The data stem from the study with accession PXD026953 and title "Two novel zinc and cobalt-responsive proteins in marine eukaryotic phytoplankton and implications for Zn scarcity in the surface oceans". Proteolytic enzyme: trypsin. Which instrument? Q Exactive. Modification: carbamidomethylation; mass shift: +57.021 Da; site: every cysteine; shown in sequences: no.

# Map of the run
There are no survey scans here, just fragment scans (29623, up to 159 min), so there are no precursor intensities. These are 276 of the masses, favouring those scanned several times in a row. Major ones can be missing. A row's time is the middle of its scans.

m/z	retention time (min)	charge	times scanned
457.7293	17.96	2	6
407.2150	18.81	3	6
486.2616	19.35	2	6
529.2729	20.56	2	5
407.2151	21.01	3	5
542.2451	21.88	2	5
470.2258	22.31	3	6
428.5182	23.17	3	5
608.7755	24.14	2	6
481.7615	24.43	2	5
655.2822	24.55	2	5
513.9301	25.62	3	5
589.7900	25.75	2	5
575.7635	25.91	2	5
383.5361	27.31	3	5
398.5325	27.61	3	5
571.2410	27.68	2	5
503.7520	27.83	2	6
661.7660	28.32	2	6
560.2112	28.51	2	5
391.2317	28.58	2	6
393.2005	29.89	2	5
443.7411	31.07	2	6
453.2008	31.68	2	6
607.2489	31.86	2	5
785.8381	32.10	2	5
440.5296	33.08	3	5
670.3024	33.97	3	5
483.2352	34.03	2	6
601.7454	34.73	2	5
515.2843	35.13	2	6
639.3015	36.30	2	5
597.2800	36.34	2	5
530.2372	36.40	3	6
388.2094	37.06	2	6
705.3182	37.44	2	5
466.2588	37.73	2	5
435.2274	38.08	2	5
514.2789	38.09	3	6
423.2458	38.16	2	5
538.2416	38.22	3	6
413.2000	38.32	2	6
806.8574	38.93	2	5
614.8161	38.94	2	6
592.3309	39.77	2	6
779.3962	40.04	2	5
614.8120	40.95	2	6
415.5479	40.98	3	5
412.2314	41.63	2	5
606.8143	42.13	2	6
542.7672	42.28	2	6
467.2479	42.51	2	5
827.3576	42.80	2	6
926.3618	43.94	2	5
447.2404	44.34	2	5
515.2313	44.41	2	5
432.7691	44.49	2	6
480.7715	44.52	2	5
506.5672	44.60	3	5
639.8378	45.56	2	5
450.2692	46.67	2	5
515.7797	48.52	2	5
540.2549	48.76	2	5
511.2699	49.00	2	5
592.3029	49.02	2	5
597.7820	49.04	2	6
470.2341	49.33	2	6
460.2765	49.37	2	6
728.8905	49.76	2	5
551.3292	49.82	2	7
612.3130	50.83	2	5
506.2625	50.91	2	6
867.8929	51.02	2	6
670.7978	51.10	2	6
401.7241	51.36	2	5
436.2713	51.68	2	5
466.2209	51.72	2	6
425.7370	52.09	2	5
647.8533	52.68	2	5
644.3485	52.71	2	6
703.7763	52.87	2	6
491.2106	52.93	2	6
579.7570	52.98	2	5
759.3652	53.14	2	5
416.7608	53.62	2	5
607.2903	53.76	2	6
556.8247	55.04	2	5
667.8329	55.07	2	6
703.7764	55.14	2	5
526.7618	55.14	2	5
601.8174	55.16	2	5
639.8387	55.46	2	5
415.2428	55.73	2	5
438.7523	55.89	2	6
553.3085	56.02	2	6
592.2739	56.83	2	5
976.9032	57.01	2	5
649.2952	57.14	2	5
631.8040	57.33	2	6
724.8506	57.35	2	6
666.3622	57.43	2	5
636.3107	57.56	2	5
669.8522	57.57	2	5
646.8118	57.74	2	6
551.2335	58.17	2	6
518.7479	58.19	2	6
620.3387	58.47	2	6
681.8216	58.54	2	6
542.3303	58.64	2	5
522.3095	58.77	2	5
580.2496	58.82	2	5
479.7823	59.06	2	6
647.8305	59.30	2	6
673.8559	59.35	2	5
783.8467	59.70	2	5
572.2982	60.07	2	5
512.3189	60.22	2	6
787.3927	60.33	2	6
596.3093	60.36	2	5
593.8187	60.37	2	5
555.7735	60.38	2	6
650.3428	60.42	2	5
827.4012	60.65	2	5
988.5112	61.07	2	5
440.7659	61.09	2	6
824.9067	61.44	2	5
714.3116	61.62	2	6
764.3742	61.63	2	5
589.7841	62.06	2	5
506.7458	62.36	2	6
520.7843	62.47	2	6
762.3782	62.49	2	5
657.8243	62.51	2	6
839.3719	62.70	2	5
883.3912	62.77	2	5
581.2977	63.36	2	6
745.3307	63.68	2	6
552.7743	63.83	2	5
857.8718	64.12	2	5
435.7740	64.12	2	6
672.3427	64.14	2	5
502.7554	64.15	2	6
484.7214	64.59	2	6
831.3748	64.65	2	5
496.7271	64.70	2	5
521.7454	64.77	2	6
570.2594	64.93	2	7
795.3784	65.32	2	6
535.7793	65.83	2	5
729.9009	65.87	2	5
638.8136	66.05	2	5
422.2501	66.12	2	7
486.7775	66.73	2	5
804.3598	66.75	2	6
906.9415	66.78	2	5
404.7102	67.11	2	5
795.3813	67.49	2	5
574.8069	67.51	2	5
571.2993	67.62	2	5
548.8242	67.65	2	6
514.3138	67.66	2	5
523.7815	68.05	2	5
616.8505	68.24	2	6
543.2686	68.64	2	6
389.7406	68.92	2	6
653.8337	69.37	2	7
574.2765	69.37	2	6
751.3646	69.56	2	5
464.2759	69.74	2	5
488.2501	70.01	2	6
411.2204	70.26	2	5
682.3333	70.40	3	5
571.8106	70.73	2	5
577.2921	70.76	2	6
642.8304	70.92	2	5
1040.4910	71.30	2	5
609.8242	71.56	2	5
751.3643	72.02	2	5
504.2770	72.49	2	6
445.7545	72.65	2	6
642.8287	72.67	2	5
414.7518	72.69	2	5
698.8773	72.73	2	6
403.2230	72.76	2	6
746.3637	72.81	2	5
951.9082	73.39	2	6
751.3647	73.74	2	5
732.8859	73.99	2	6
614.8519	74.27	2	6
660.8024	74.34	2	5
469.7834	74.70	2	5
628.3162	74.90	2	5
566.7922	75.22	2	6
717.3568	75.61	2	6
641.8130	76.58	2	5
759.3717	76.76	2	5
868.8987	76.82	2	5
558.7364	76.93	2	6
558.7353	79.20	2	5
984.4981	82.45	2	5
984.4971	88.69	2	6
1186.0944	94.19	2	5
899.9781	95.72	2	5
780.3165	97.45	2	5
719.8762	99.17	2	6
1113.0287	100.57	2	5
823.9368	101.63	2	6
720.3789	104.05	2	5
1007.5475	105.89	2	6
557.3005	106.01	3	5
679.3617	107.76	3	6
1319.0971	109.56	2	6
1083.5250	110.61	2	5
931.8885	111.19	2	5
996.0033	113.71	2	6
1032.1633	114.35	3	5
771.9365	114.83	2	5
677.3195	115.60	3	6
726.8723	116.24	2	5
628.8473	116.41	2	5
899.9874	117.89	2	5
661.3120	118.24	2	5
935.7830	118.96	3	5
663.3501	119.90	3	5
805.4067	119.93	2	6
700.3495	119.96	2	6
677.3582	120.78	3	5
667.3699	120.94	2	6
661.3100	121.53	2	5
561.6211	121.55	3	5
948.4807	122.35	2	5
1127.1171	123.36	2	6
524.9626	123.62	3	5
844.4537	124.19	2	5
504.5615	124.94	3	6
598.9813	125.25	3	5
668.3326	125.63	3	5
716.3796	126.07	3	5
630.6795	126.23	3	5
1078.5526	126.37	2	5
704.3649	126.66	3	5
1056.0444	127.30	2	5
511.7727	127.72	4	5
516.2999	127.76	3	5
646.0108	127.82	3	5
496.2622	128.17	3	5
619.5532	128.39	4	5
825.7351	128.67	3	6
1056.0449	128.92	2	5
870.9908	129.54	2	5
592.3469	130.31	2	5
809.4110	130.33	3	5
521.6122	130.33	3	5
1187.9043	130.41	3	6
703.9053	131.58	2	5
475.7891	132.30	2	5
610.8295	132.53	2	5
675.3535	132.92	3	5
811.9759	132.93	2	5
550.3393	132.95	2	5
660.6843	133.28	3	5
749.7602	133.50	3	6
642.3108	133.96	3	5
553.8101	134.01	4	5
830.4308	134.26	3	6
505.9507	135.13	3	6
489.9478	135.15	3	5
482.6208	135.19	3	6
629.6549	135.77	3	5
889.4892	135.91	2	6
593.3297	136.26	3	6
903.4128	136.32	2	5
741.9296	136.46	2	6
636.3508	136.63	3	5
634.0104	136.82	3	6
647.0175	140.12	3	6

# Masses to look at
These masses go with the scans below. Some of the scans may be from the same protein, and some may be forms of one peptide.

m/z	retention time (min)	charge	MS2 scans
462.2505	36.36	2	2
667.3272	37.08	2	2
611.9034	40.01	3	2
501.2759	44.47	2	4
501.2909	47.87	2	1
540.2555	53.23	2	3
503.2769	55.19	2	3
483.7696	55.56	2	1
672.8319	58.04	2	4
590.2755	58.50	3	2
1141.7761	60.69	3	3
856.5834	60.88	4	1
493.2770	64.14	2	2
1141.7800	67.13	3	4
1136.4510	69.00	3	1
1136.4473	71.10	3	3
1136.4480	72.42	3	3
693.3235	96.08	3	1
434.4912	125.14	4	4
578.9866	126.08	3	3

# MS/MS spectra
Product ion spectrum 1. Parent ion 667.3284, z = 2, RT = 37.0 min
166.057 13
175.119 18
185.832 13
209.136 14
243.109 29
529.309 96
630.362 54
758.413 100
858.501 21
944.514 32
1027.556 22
Peptide matches: {"NQM(ox)SVQTPGSLR": 0.99}
Interpreted peaks:
mz,ion
175.119,y_1
243.109,b_2
529.309,y_5
630.362,y_6
758.413,y_7
944.514,y_9
1027.556,y_10-CH4SO

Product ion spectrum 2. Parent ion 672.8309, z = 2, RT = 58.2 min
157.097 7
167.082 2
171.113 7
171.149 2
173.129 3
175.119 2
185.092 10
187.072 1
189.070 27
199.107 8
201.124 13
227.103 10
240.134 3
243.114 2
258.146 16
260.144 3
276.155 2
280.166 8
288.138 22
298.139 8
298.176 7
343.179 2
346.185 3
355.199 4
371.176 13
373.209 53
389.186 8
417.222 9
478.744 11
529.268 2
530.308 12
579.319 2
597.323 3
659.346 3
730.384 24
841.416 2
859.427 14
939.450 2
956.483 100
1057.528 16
Peptide matches: {"MGVTPEAELANGR": 0.99}
Interpreted peaks:
mz,ion
157.097,internal GV
171.113,internal TP-CO
173.129,internal VT-CO
175.119,y_1
189.070,b_2
199.107,internal TP
201.124,internal VT
227.103,internal PE
240.134,internal GVT-H2O
258.146,internal GVT
260.144,a_3
280.166,internal VTP-H2O
288.138,b_3
298.139,internal PEA
298.176,internal VTP
346.185,y_3
355.199,internal GVTP
371.176,b_4-H2O
389.186,b_4
417.222,y_4
478.744,y_9^2+
529.268,y_10^2+
530.308,y_5
659.346,y_6
730.384,y_7
841.416,y_8-H2O
859.427,y_8
939.450,y_9-NH3
956.483,y_9
1057.528,y_10

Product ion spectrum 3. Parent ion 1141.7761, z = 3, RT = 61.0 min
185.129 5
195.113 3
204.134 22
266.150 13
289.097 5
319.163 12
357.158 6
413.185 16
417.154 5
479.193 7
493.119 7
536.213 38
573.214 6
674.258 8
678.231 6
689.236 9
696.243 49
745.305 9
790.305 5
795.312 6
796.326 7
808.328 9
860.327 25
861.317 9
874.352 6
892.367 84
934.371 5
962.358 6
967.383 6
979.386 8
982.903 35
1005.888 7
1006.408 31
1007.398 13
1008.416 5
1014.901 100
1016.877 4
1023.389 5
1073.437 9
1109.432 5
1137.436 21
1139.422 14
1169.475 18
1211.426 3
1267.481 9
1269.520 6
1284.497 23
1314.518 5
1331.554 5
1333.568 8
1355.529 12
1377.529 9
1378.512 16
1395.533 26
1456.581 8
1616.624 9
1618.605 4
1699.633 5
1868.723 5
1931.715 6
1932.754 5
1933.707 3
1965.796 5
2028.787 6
Peptide matches: {"IATDM(ox)MEGNCQQPPAM(ox)CTADYNPVCGCDGK": 0.50, "IATDMM(ox)EGNCQQPPAM(ox)CTADYNPVCGCDGK": 0.50}
These differ only in where the modification sits.
Interpreted peaks under the best match:
mz,ion
185.129,b_2
195.113,internal PP
204.134,y_2
266.150,internal PPA
289.097,internal CQ
319.163,y_3
357.158,internal PVC
413.185,internal PPAM(ox)
417.154,internal CQQ
479.193,y_4
493.119,internal CGCD
536.213,y_5
573.214,internal PPAM(ox)C
678.231,y_6-H2O
689.236,internal PVCGCD
696.243,y_6
790.305,b_7-H2O
795.312,y_7
808.328,b_7
874.352,y_8-H2O
892.367,y_8
962.358,b_9-NH3
979.386,b_9
982.903,y_18-CH4SO^2+
1005.888,y_18-H2O^2+
1006.408,y_9
1014.901,y_18^2+
1139.422,b_10
1169.475,y_10
1267.481,b_11
1284.497,y_11
1355.529,y_12
1377.529,b_12-H2O
1378.512,b_12-NH3
1395.533,b_12
1456.581,y_13
1616.624,y_14
2028.787,y_18

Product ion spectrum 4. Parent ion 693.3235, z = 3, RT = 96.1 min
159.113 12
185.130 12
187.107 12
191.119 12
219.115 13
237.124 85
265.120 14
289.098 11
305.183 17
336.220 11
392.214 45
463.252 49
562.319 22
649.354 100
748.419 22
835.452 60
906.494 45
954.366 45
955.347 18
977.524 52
Peptide matches: {"TYSNECQAFAASVSVASTGK": 0.99}
Interpreted peaks:
mz,ion
187.107,y_2-NH3
191.119,internal AF-CO
219.115,internal AF
237.124,a_2
265.120,b_2
289.098,internal CQ
305.183,y_3
392.214,y_4
463.252,y_5
562.319,y_6
649.354,y_7
748.419,y_8
835.452,y_9
906.494,y_10
954.366,b_8
977.524,y_11

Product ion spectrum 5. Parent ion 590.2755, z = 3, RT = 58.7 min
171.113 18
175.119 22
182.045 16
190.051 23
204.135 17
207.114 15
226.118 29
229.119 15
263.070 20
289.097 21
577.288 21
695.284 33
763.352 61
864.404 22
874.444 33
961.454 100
Peptide matches: {"DKYCQLPTGECNKR": 0.90}
Interpreted peaks:
mz,ion
175.119,y_1
226.118,b_2-H2O
289.097,internal CQ
577.288,y_4
695.284,b_5
763.352,y_6
864.404,y_7
961.454,y_8

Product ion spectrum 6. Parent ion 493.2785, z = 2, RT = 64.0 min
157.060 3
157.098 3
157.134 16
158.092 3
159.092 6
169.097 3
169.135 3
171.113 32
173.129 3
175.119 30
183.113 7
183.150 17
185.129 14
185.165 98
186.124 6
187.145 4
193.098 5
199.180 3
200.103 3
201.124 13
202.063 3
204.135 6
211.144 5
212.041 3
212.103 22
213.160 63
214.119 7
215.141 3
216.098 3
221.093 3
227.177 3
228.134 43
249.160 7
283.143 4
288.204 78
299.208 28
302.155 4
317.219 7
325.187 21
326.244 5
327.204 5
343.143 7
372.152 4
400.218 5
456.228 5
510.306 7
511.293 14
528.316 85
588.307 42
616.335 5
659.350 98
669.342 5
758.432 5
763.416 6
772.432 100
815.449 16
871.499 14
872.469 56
Peptide matches: {"LGGVMPNLGK": 0.99}
Interpreted peaks:
mz,ion
171.113,b_2
186.124,y_2-H2O
204.135,y_2
214.119,internal GGV
228.134,b_3
299.208,y_3-H2O
317.219,y_3
325.187,internal PNL
327.204,b_4
343.143,internal MPN
456.228,internal MPNL
511.293,y_5-NH3
528.316,y_5
659.350,y_6
669.342,b_7
758.432,y_7
815.449,y_8
872.469,y_9

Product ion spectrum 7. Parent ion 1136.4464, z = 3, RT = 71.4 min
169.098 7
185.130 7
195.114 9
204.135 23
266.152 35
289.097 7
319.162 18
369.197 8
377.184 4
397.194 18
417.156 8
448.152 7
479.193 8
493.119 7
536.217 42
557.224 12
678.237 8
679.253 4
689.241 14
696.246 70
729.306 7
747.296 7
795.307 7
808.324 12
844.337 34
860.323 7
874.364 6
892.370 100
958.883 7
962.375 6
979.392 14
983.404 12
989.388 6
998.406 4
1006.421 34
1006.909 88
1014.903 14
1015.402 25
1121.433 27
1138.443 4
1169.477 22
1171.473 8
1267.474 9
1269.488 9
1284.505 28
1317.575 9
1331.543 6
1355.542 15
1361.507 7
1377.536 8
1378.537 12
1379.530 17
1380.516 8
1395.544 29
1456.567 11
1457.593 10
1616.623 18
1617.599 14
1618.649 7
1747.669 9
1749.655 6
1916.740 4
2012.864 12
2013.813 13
Peptide matches: {"IATDMM(ox)EGNCQQPPAMCTADYNPVCGCDGK": 0.50, "IATDM(ox)MEGNCQQPPAMCTADYNPVCGCDGK": 0.45}
These differ only in where the modification sits.
Interpreted peaks under the best match:
mz,ion
169.098,internal PA
185.130,b_2
195.114,internal PP
204.135,y_2
266.152,internal PPA
289.097,internal CQ
319.162,y_3
397.194,internal PPAM
417.156,internal CQQ
448.152,internal M(ox)EGN
479.193,y_4
493.119,internal CGCD
536.217,y_5
557.224,internal PPAMC
678.237,y_6-H2O
689.241,internal PVCGCD
696.246,y_6
808.324,b_7
874.364,y_8-H2O
892.370,y_8
962.375,b_9-NH3
979.392,b_9
989.388,y_9-NH3
1006.421,y_9
1006.909,y_18^2+
1169.477,y_10
1267.474,b_11
1284.505,y_11
1331.543,b_12-CH4SO
1355.542,y_12
1377.536,b_12-H2O
1378.537,b_12-H2O isotope
1379.530,b_12-H2O 2nd isotope
1395.544,b_12
1616.623,y_14
1747.669,y_15

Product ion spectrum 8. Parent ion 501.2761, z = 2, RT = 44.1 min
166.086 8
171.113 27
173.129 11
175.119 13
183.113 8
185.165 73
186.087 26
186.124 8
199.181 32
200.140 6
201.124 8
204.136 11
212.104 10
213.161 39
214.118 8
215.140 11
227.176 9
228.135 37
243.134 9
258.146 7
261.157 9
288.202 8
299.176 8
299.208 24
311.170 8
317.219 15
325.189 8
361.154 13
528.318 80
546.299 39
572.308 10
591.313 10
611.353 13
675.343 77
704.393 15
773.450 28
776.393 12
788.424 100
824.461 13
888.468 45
Against scan 6, the neutral mass is about 16.00 Da heavier. Recurring here: that scan's b_2, b_3, y_2, y_3 and y_5. Shifted by that mass: that scan's y_6 to 675.343, y_9 to 888.468.
Peptide matches: {"LGGVM(ox)PNLGK": 0.99}
Interpreted peaks:
mz,ion
171.113,b_2
186.124,y_2-H2O
200.140,a_3
204.136,y_2
214.118,internal GGV
228.135,b_3
299.208,y_3-H2O
317.219,y_3
325.189,internal PNL
361.154,internal GGVM(ox)
528.318,y_5
611.353,y_6-CH4SO
675.343,y_6
824.461,y_9-CH4SO
888.468,y_9

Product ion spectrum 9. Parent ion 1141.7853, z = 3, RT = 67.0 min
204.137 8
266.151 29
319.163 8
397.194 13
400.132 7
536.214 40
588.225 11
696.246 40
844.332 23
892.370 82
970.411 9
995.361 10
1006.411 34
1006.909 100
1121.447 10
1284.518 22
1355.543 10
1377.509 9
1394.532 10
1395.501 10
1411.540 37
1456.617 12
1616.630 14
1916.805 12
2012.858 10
Peptide matches: {"IATDM(ox)M(ox)EGNCQQPPAMCTADYNPVCGCDGK": 0.90}
Interpreted peaks:
mz,ion
204.137,y_2
266.151,internal PPA
319.163,y_3
397.194,internal PPAM
536.214,y_5
696.246,y_6
892.370,y_8
1006.411,y_9
1006.909,y_18^2+
1284.518,y_11
1355.543,y_12
1394.532,b_12-NH3
1411.540,b_12
1456.617,y_13
1616.630,y_14

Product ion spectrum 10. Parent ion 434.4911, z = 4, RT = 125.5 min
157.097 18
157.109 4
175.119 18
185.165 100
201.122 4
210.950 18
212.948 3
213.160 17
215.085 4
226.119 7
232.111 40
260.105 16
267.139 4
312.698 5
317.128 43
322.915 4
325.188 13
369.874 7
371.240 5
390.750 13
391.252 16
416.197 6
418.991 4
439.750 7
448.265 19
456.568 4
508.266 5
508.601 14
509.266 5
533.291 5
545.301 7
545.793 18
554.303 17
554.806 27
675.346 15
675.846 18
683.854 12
Peptide matches: {"LVGVCVPDDRPRPVR": 0.99}
Interpreted peaks:
mz,ion
157.097,internal VG
157.109,y_1-H2O
175.119,y_1
185.165,a_2
213.160,b_2
232.111,internal VC-CO
260.105,internal VC
312.698,y_5^2+
317.128,internal GVC
369.874,y_9^3+
371.240,y_3
390.750,y_6^2+
416.197,internal VGVC
439.750,y_7-NH3^2+
448.265,y_7^2+
508.266,y_13^3+
545.301,y_9-H2O^2+
545.793,y_9-NH3^2+
554.303,y_9^2+
675.346,y_11-NH3^2+
675.846,y_11-NH3^2+ isotope
683.854,y_11^2+

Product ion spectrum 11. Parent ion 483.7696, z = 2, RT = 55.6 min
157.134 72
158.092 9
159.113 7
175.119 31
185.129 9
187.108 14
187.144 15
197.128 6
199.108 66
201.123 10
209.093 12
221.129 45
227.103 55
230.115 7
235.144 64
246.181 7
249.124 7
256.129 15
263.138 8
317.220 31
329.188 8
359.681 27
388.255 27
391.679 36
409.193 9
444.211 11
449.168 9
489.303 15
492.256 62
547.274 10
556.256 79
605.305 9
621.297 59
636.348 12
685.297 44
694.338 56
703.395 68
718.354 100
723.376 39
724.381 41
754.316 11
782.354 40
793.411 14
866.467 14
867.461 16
Peptide matches: {"VYDVTAGIK picked at isotope +1": 0.99}
Interpreted peaks:
mz,ion
235.144,a_2
263.138,b_2
317.220,y_3
388.255,y_4
489.303,y_5
703.395,y_7
866.467,y_8

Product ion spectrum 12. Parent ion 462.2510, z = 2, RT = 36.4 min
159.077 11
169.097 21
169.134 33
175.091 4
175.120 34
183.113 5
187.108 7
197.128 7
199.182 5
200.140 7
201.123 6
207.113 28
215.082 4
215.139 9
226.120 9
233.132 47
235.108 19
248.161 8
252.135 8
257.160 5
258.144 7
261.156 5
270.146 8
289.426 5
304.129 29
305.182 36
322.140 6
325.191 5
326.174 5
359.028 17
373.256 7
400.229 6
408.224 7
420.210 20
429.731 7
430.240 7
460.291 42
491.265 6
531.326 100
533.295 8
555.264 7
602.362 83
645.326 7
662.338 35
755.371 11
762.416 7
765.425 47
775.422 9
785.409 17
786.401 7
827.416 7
Peptide matches: {"GTYAASVVR": 0.99}
Interpreted peaks:
mz,ion
159.077,b_2
169.097,internal SV-H2O
175.120,y_1
187.108,internal SV
207.113,internal YA-CO
235.108,internal YA
257.160,y_2-NH3
258.144,internal ASV
304.129,b_3-H2O
322.140,b_3
373.256,y_3
460.291,y_4
531.326,y_5
602.362,y_6
765.425,y_7

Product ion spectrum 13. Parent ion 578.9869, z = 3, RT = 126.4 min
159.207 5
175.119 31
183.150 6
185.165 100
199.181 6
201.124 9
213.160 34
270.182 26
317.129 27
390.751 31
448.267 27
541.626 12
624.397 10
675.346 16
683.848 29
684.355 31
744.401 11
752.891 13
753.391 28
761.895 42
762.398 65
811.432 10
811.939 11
Same neutral mass as scan 10, at another charge. Recurring here: scan 10's b_2, y_1, y_6^2+, y_7^2+ and y_11^2+.
Peptide matches: {"LVGVCVPDDRPRPVR": 0.99}
Interpreted peaks:
mz,ion
175.119,y_1
185.165,a_2
213.160,b_2
270.182,b_3
317.129,internal GVC
390.751,y_6^2+
448.267,y_7^2+
624.397,y_5
675.346,y_11-NH3^2+
683.848,y_11^2+
684.355,y_11^2+ isotope
752.891,y_13-H2O^2+
753.391,y_13-NH3^2+
761.895,y_13^2+
762.398,y_13^2+ isotope
811.432,y_14^2+
811.939,y_14^2+ isotope

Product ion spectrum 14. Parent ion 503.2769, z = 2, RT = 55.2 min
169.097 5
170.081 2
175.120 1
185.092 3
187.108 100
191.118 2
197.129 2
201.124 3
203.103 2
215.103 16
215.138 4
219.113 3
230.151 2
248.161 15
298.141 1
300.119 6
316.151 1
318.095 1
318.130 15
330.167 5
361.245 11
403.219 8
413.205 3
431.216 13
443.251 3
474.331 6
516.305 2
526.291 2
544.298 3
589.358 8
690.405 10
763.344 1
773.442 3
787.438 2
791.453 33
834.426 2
Peptide matches: {"DVTTDIITK": 0.99}
Interpreted peaks:
mz,ion
185.092,internal TT-H2O
187.108,a_2
197.129,internal IT-H2O
201.124,internal VT
203.103,internal TT
215.103,b_2
215.138,internal IT
230.151,y_2-H2O
248.161,y_2
298.141,b_3-H2O
300.119,internal TTD-H2O
316.151,b_3
318.130,internal TTD
330.167,internal TDI
361.245,y_3
431.216,internal TTDI
443.251,internal TDII
474.331,y_4
589.358,y_5
690.405,y_6
773.442,y_7-H2O
791.453,y_7

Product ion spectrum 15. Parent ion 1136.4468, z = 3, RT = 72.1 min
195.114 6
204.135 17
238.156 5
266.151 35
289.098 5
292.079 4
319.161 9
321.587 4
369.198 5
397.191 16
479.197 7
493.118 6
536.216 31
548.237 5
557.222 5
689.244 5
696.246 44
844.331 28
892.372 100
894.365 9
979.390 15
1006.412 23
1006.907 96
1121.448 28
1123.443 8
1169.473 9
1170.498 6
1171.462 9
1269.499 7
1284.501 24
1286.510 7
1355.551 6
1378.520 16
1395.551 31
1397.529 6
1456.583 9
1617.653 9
Compared with scan 9, this peptide measures about 16.02 Da lighter. Recurring here: scan 9's y_3, y_5, y_6, y_8, y_9, y_11, y_12 and y_18^2+. Moved by the same mass: that scan's b_12 to 1395.551.
Peptide matches: {"IATDM(ox)MEGNCQQPPAMCTADYNPVCGCDGK": 0.75, "IATDMM(ox)EGNCQQPPAMCTADYNPVCGCDGK": 0.15}
These differ only in where the modification sits.
Interpreted peaks under the best match:
mz,ion
195.114,internal PP
204.135,y_2
266.151,internal PPA
289.098,internal CQ
292.079,internal MC
319.161,y_3
397.191,internal PPAM
479.197,y_4
493.118,internal CGCD
536.216,y_5
548.237,b_5
557.222,internal PPAMC
689.244,internal PVCGCD
696.246,y_6
892.372,y_8
979.390,b_9
1006.412,y_9
1006.907,y_18^2+
1169.473,y_10
1284.501,y_11
1355.551,y_12
1378.520,b_12-NH3
1395.551,b_12
1456.583,y_13

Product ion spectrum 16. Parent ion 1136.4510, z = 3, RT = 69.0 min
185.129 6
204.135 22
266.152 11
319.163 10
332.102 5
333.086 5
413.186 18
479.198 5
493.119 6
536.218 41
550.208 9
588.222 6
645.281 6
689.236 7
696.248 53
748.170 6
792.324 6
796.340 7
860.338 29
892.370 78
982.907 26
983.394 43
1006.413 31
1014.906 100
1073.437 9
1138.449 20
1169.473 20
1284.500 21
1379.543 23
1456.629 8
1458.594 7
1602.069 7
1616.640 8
Relative to scan 9, this peptide measures about 16.00 Da lighter. Shared peaks include that scan's y_2, y_3, y_5, y_6, y_8, y_9, y_11 and y_14.
Peptide matches: {"IATDMMEGNCQQPPAM(ox)CTADYNPVCGCDGK": 0.90}
Interpreted peaks:
mz,ion
185.129,b_2
204.135,y_2
266.152,internal PPA
319.163,y_3
332.102,internal GNC
333.086,internal GCD
413.186,internal PPAM(ox)
479.198,y_4
493.119,internal CGCD
536.218,y_5
645.281,b_6-H2O
696.248,y_6
792.324,b_7
892.370,y_8
982.907,y_18-CH4SO^2+
1006.413,y_9
1014.906,y_18^2+
1169.473,y_10
1284.500,y_11
1379.543,b_12
1458.594,b_13-H2O
1616.640,y_14

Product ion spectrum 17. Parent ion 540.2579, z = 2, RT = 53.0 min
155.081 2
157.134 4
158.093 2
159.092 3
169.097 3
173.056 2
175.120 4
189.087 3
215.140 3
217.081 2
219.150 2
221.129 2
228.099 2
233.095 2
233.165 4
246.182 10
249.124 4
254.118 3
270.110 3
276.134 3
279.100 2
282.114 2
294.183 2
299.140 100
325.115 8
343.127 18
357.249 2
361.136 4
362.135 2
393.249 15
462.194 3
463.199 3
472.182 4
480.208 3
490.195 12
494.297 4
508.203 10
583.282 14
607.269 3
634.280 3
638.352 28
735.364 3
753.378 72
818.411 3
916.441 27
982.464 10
Peptide matches: {"YYDGSTFVK": 0.99}
Interpreted peaks:
mz,ion
173.056,internal DG
189.087,internal ST
221.129,internal TF-CO
246.182,y_2
249.124,internal TF
279.100,internal YD
299.140,a_2
361.136,internal DGST
393.249,y_3
494.297,y_4
638.352,y_6
735.364,y_7-H2O
753.378,y_7
916.441,y_8

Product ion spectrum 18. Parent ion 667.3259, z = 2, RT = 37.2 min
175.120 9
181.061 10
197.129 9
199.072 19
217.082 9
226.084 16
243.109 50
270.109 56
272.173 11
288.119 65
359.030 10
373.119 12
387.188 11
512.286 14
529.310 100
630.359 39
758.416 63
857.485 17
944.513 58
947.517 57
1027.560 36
The same precursor as scan 1 and at about the same time. Shared peaks include that scan's b_2, y_1, y_5, y_6, y_7 and y_9.
Peptide matches: {"NQM(ox)SVQTPGSLR": 0.90}
Interpreted peaks:
mz,ion
175.120,y_1
226.084,b_2-NH3
243.109,b_2
373.119,b_3-NH3
512.286,y_5-NH3
529.310,y_5
630.359,y_6
758.416,y_7
857.485,y_8
944.513,y_9
1027.560,y_10-CH4SO

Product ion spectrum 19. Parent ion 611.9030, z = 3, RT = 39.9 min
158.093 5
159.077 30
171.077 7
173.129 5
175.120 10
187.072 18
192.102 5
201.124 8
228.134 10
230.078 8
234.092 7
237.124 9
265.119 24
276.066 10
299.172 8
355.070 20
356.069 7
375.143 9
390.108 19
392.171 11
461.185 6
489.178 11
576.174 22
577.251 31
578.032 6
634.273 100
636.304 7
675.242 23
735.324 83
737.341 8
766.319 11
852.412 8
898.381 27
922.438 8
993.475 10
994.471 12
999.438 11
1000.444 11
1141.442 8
Peptide matches: {"GECDNVCTYTGGQCGR": 0.99}
Interpreted peaks:
mz,ion
158.093,y_1-NH3
159.077,a_2
175.120,y_1
187.072,b_2
230.078,internal DN
237.124,internal TY-CO
265.119,internal TY
276.066,internal CD
375.143,y_3-NH3
390.108,internal CDN
392.171,y_3
489.178,internal CDNV
576.174,b_5
577.251,y_5
634.273,y_6
675.242,b_6
735.324,y_7
898.381,y_8
999.438,y_9
1000.444,y_9 isotope
1141.442,y_10-H2O

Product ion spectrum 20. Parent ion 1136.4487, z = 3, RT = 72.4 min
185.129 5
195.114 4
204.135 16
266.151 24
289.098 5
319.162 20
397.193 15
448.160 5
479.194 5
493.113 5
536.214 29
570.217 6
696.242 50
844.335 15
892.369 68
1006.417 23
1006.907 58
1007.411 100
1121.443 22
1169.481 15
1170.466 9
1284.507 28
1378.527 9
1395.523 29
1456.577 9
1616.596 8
Peptide matches: {"IATDMM(ox)EGNCQQPPAMCTADYNPVCGCDGK": 0.45, "IATDM(ox)MEGNCQQPPAMCTADYNPVCGCDGK": 0.45}
These differ only in where the modification sits.
Interpreted peaks under the best match:
mz,ion
185.129,b_2
195.114,internal PP
204.135,y_2
266.151,internal PPA
289.098,internal CQ
319.162,y_3
397.193,internal PPAM
479.194,y_4
536.214,y_5
696.242,y_6
892.369,y_8
1006.417,y_9
1006.907,y_18^2+
1007.411,y_18^2+ isotope
1169.481,y_10
1284.507,y_11
1378.527,b_12-NH3
1395.523,b_12
1456.577,y_13
1616.596,y_14

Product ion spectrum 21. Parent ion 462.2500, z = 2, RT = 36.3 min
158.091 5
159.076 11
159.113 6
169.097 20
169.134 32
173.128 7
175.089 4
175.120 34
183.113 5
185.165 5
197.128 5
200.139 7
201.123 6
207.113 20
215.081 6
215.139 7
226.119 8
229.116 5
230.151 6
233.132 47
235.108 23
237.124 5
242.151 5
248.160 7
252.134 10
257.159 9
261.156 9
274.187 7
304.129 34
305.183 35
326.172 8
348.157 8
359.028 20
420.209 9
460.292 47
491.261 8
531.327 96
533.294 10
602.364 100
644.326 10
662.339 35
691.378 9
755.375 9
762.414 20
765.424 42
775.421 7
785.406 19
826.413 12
The same precursor as scan 12 and at about the same time. Shared peaks include that scan's b_2, y_1, y_4, y_5, y_6 and y_7.
Peptide matches: {"GTYAASVVR": 0.99}
Interpreted peaks:
mz,ion
158.091,y_1-NH3
159.076,b_2
175.120,y_1
207.113,internal YA-CO
235.108,internal YA
257.159,y_2-NH3
274.187,y_2
304.129,b_3-H2O
460.292,y_4
531.327,y_5
602.364,y_6
765.424,y_7

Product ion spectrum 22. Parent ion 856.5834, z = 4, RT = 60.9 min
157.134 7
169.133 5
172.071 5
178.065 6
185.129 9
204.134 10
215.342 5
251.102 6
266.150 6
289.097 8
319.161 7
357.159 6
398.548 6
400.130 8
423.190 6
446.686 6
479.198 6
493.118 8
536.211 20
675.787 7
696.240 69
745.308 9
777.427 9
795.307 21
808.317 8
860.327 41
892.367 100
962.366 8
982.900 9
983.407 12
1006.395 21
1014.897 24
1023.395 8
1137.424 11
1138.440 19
Peptide matches: {"IATDM(ox)MEGNCQQPPAM(ox)CTADYNPVCGCDGK": 0.45, "IATDMM(ox)EGNCQQPPAM(ox)CTADYNPVCGCDGK": 0.45}
These differ only in where the modification sits.
Interpreted peaks under the best match:
mz,ion
157.134,a_2
172.071,internal GN
185.129,b_2
204.134,y_2
266.150,internal PPA
289.097,internal CQ
319.161,y_3
357.159,internal PVC
446.686,y_8^2+
479.198,y_4
493.118,internal CGCD
536.211,y_5
696.240,y_6
795.307,y_7
808.317,b_7
892.367,y_8
962.366,b_9-NH3
982.900,y_18-CH4SO^2+
983.407,y_18-CH4SO^2+ isotope
1006.395,y_9
1014.897,y_18^2+

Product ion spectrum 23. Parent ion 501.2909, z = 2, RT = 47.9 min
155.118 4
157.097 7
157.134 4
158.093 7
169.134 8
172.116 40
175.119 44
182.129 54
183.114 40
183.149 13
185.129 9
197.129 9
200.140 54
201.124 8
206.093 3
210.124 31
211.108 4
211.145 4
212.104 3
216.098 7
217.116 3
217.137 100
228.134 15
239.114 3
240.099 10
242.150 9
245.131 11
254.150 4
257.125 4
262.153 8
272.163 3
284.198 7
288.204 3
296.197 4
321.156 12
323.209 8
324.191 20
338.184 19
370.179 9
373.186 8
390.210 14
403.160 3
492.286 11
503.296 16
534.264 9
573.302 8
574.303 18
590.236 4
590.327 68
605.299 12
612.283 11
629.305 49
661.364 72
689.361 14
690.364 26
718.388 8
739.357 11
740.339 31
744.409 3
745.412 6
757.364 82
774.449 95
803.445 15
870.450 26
Peptide matches: {"QVLASLQSR": 0.99}
Interpreted peaks:
mz,ion
158.093,y_1-NH3
175.119,y_1
200.140,a_2
210.124,b_2-H2O
211.108,b_2-NH3
228.134,b_2
254.150,internal LAS-H2O
262.153,y_2
272.163,internal LAS
284.198,internal VLA
323.209,b_3-H2O
324.191,b_3-NH3
373.186,y_3-NH3
390.210,y_3
492.286,precursor-H2O^2+
503.296,y_4
573.302,y_5-NH3
590.327,y_5
661.364,y_6
774.449,y_7

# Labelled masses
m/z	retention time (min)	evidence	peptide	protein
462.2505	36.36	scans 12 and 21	GTYAASVVR	Rhodanese domain-containing protein (B8C7A2)
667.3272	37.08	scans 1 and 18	NQM(ox)SVQTPGSLR	Rhodanese domain-containing protein (B8C7A2)
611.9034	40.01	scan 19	GECDNVCTYTGGQCGR	a variant or close relative of Kazal-like domain-containing protein (B8C788)
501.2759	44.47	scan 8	LGGVM(ox)PNLGK	Tp-RedCAP (A0ABF7PQ86)
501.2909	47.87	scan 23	QVLASLQSR	3-isopropylmalate dehydrogenase (B8C2I2)
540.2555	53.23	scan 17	YYDGSTFVK	AGPR
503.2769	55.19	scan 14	DVTTDIITK	3-isopropylmalate dehydrogenase (B8C2I2)
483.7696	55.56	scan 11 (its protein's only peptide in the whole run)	VYDVTAGIK picked at isotope +1	Cytochrome b5 heme-binding domain-containing protein (B8C093) (rests on one peptide)
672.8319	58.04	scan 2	MGVTPEAELANGR	Tp-RedCAP (A0ABF7PQ86)
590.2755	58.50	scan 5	DKYCQLPTGECNKR	Kazal-like domain-containing protein (B8C788)
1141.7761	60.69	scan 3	IATDM(ox)MEGNCQQPPAM(ox)CTADYNPVCGCDGK (site uncertain)	Kazal-like domain-containing protein (B8C788)
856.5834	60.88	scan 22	IATDM(ox)MEGNCQQPPAM(ox)CTADYNPVCGCDGK (site uncertain)	Kazal-like domain-containing protein (B8C788)
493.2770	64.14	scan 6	LGGVMPNLGK	Tp-RedCAP (A0ABF7PQ86)
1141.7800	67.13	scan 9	IATDM(ox)M(ox)EGNCQQPPAMCTADYNPVCGCDGK	Kazal-like domain-containing protein (B8C788)
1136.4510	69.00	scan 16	IATDMMEGNCQQPPAM(ox)CTADYNPVCGCDGK	Kazal-like domain-containing protein (B8C788)
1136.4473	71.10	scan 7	IATDMM(ox)EGNCQQPPAMCTADYNPVCGCDGK (site uncertain)	Kazal-like domain-containing protein (B8C788)
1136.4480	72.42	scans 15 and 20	IATDM(ox)MEGNCQQPPAMCTADYNPVCGCDGK (site uncertain)	Kazal-like domain-containing protein (B8C788)
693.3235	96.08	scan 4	TYSNECQAFAASVSVASTGK	Kazal-like domain-containing protein (B8C788)
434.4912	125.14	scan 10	LVGVCVPDDRPRPVR	Kazal-like domain-containing protein (B8C788)
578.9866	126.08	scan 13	LVGVCVPDDRPRPVR	Kazal-like domain-containing protein (B8C788)

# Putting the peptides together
- Scans 1, 12, 18 and 21: 2 peptides of Rhodanese domain-containing protein (THAPSDRAFT_7704, B8C7A2, Thalassiosira pseudonana). These scans cover residues 67-78 and 348-356 of its 576 residues.
- Scans 2, 6 and 8: 2 peptides of Tp-RedCAP (A0ABF7PQ86, Thalassiosira pseudonana). These scans cover residues 130-152 of its 185 residues.
- Scans 3, 4, 5, 7, 9, 10, 13, 15, 16, 19, 20 and 22: 5 peptides of Kazal-like domain-containing protein (THAPSDRAFT_23813, B8C788, Thalassiosira pseudonana) or of its close relatives.
- Scans 14 and 23: 2 peptides of 3-isopropylmalate dehydrogenase (THAPSDRAFT_268875, B8C2I2, Thalassiosira pseudonana). These scans cover residues 72-80 and 252-260 of its 414 residues.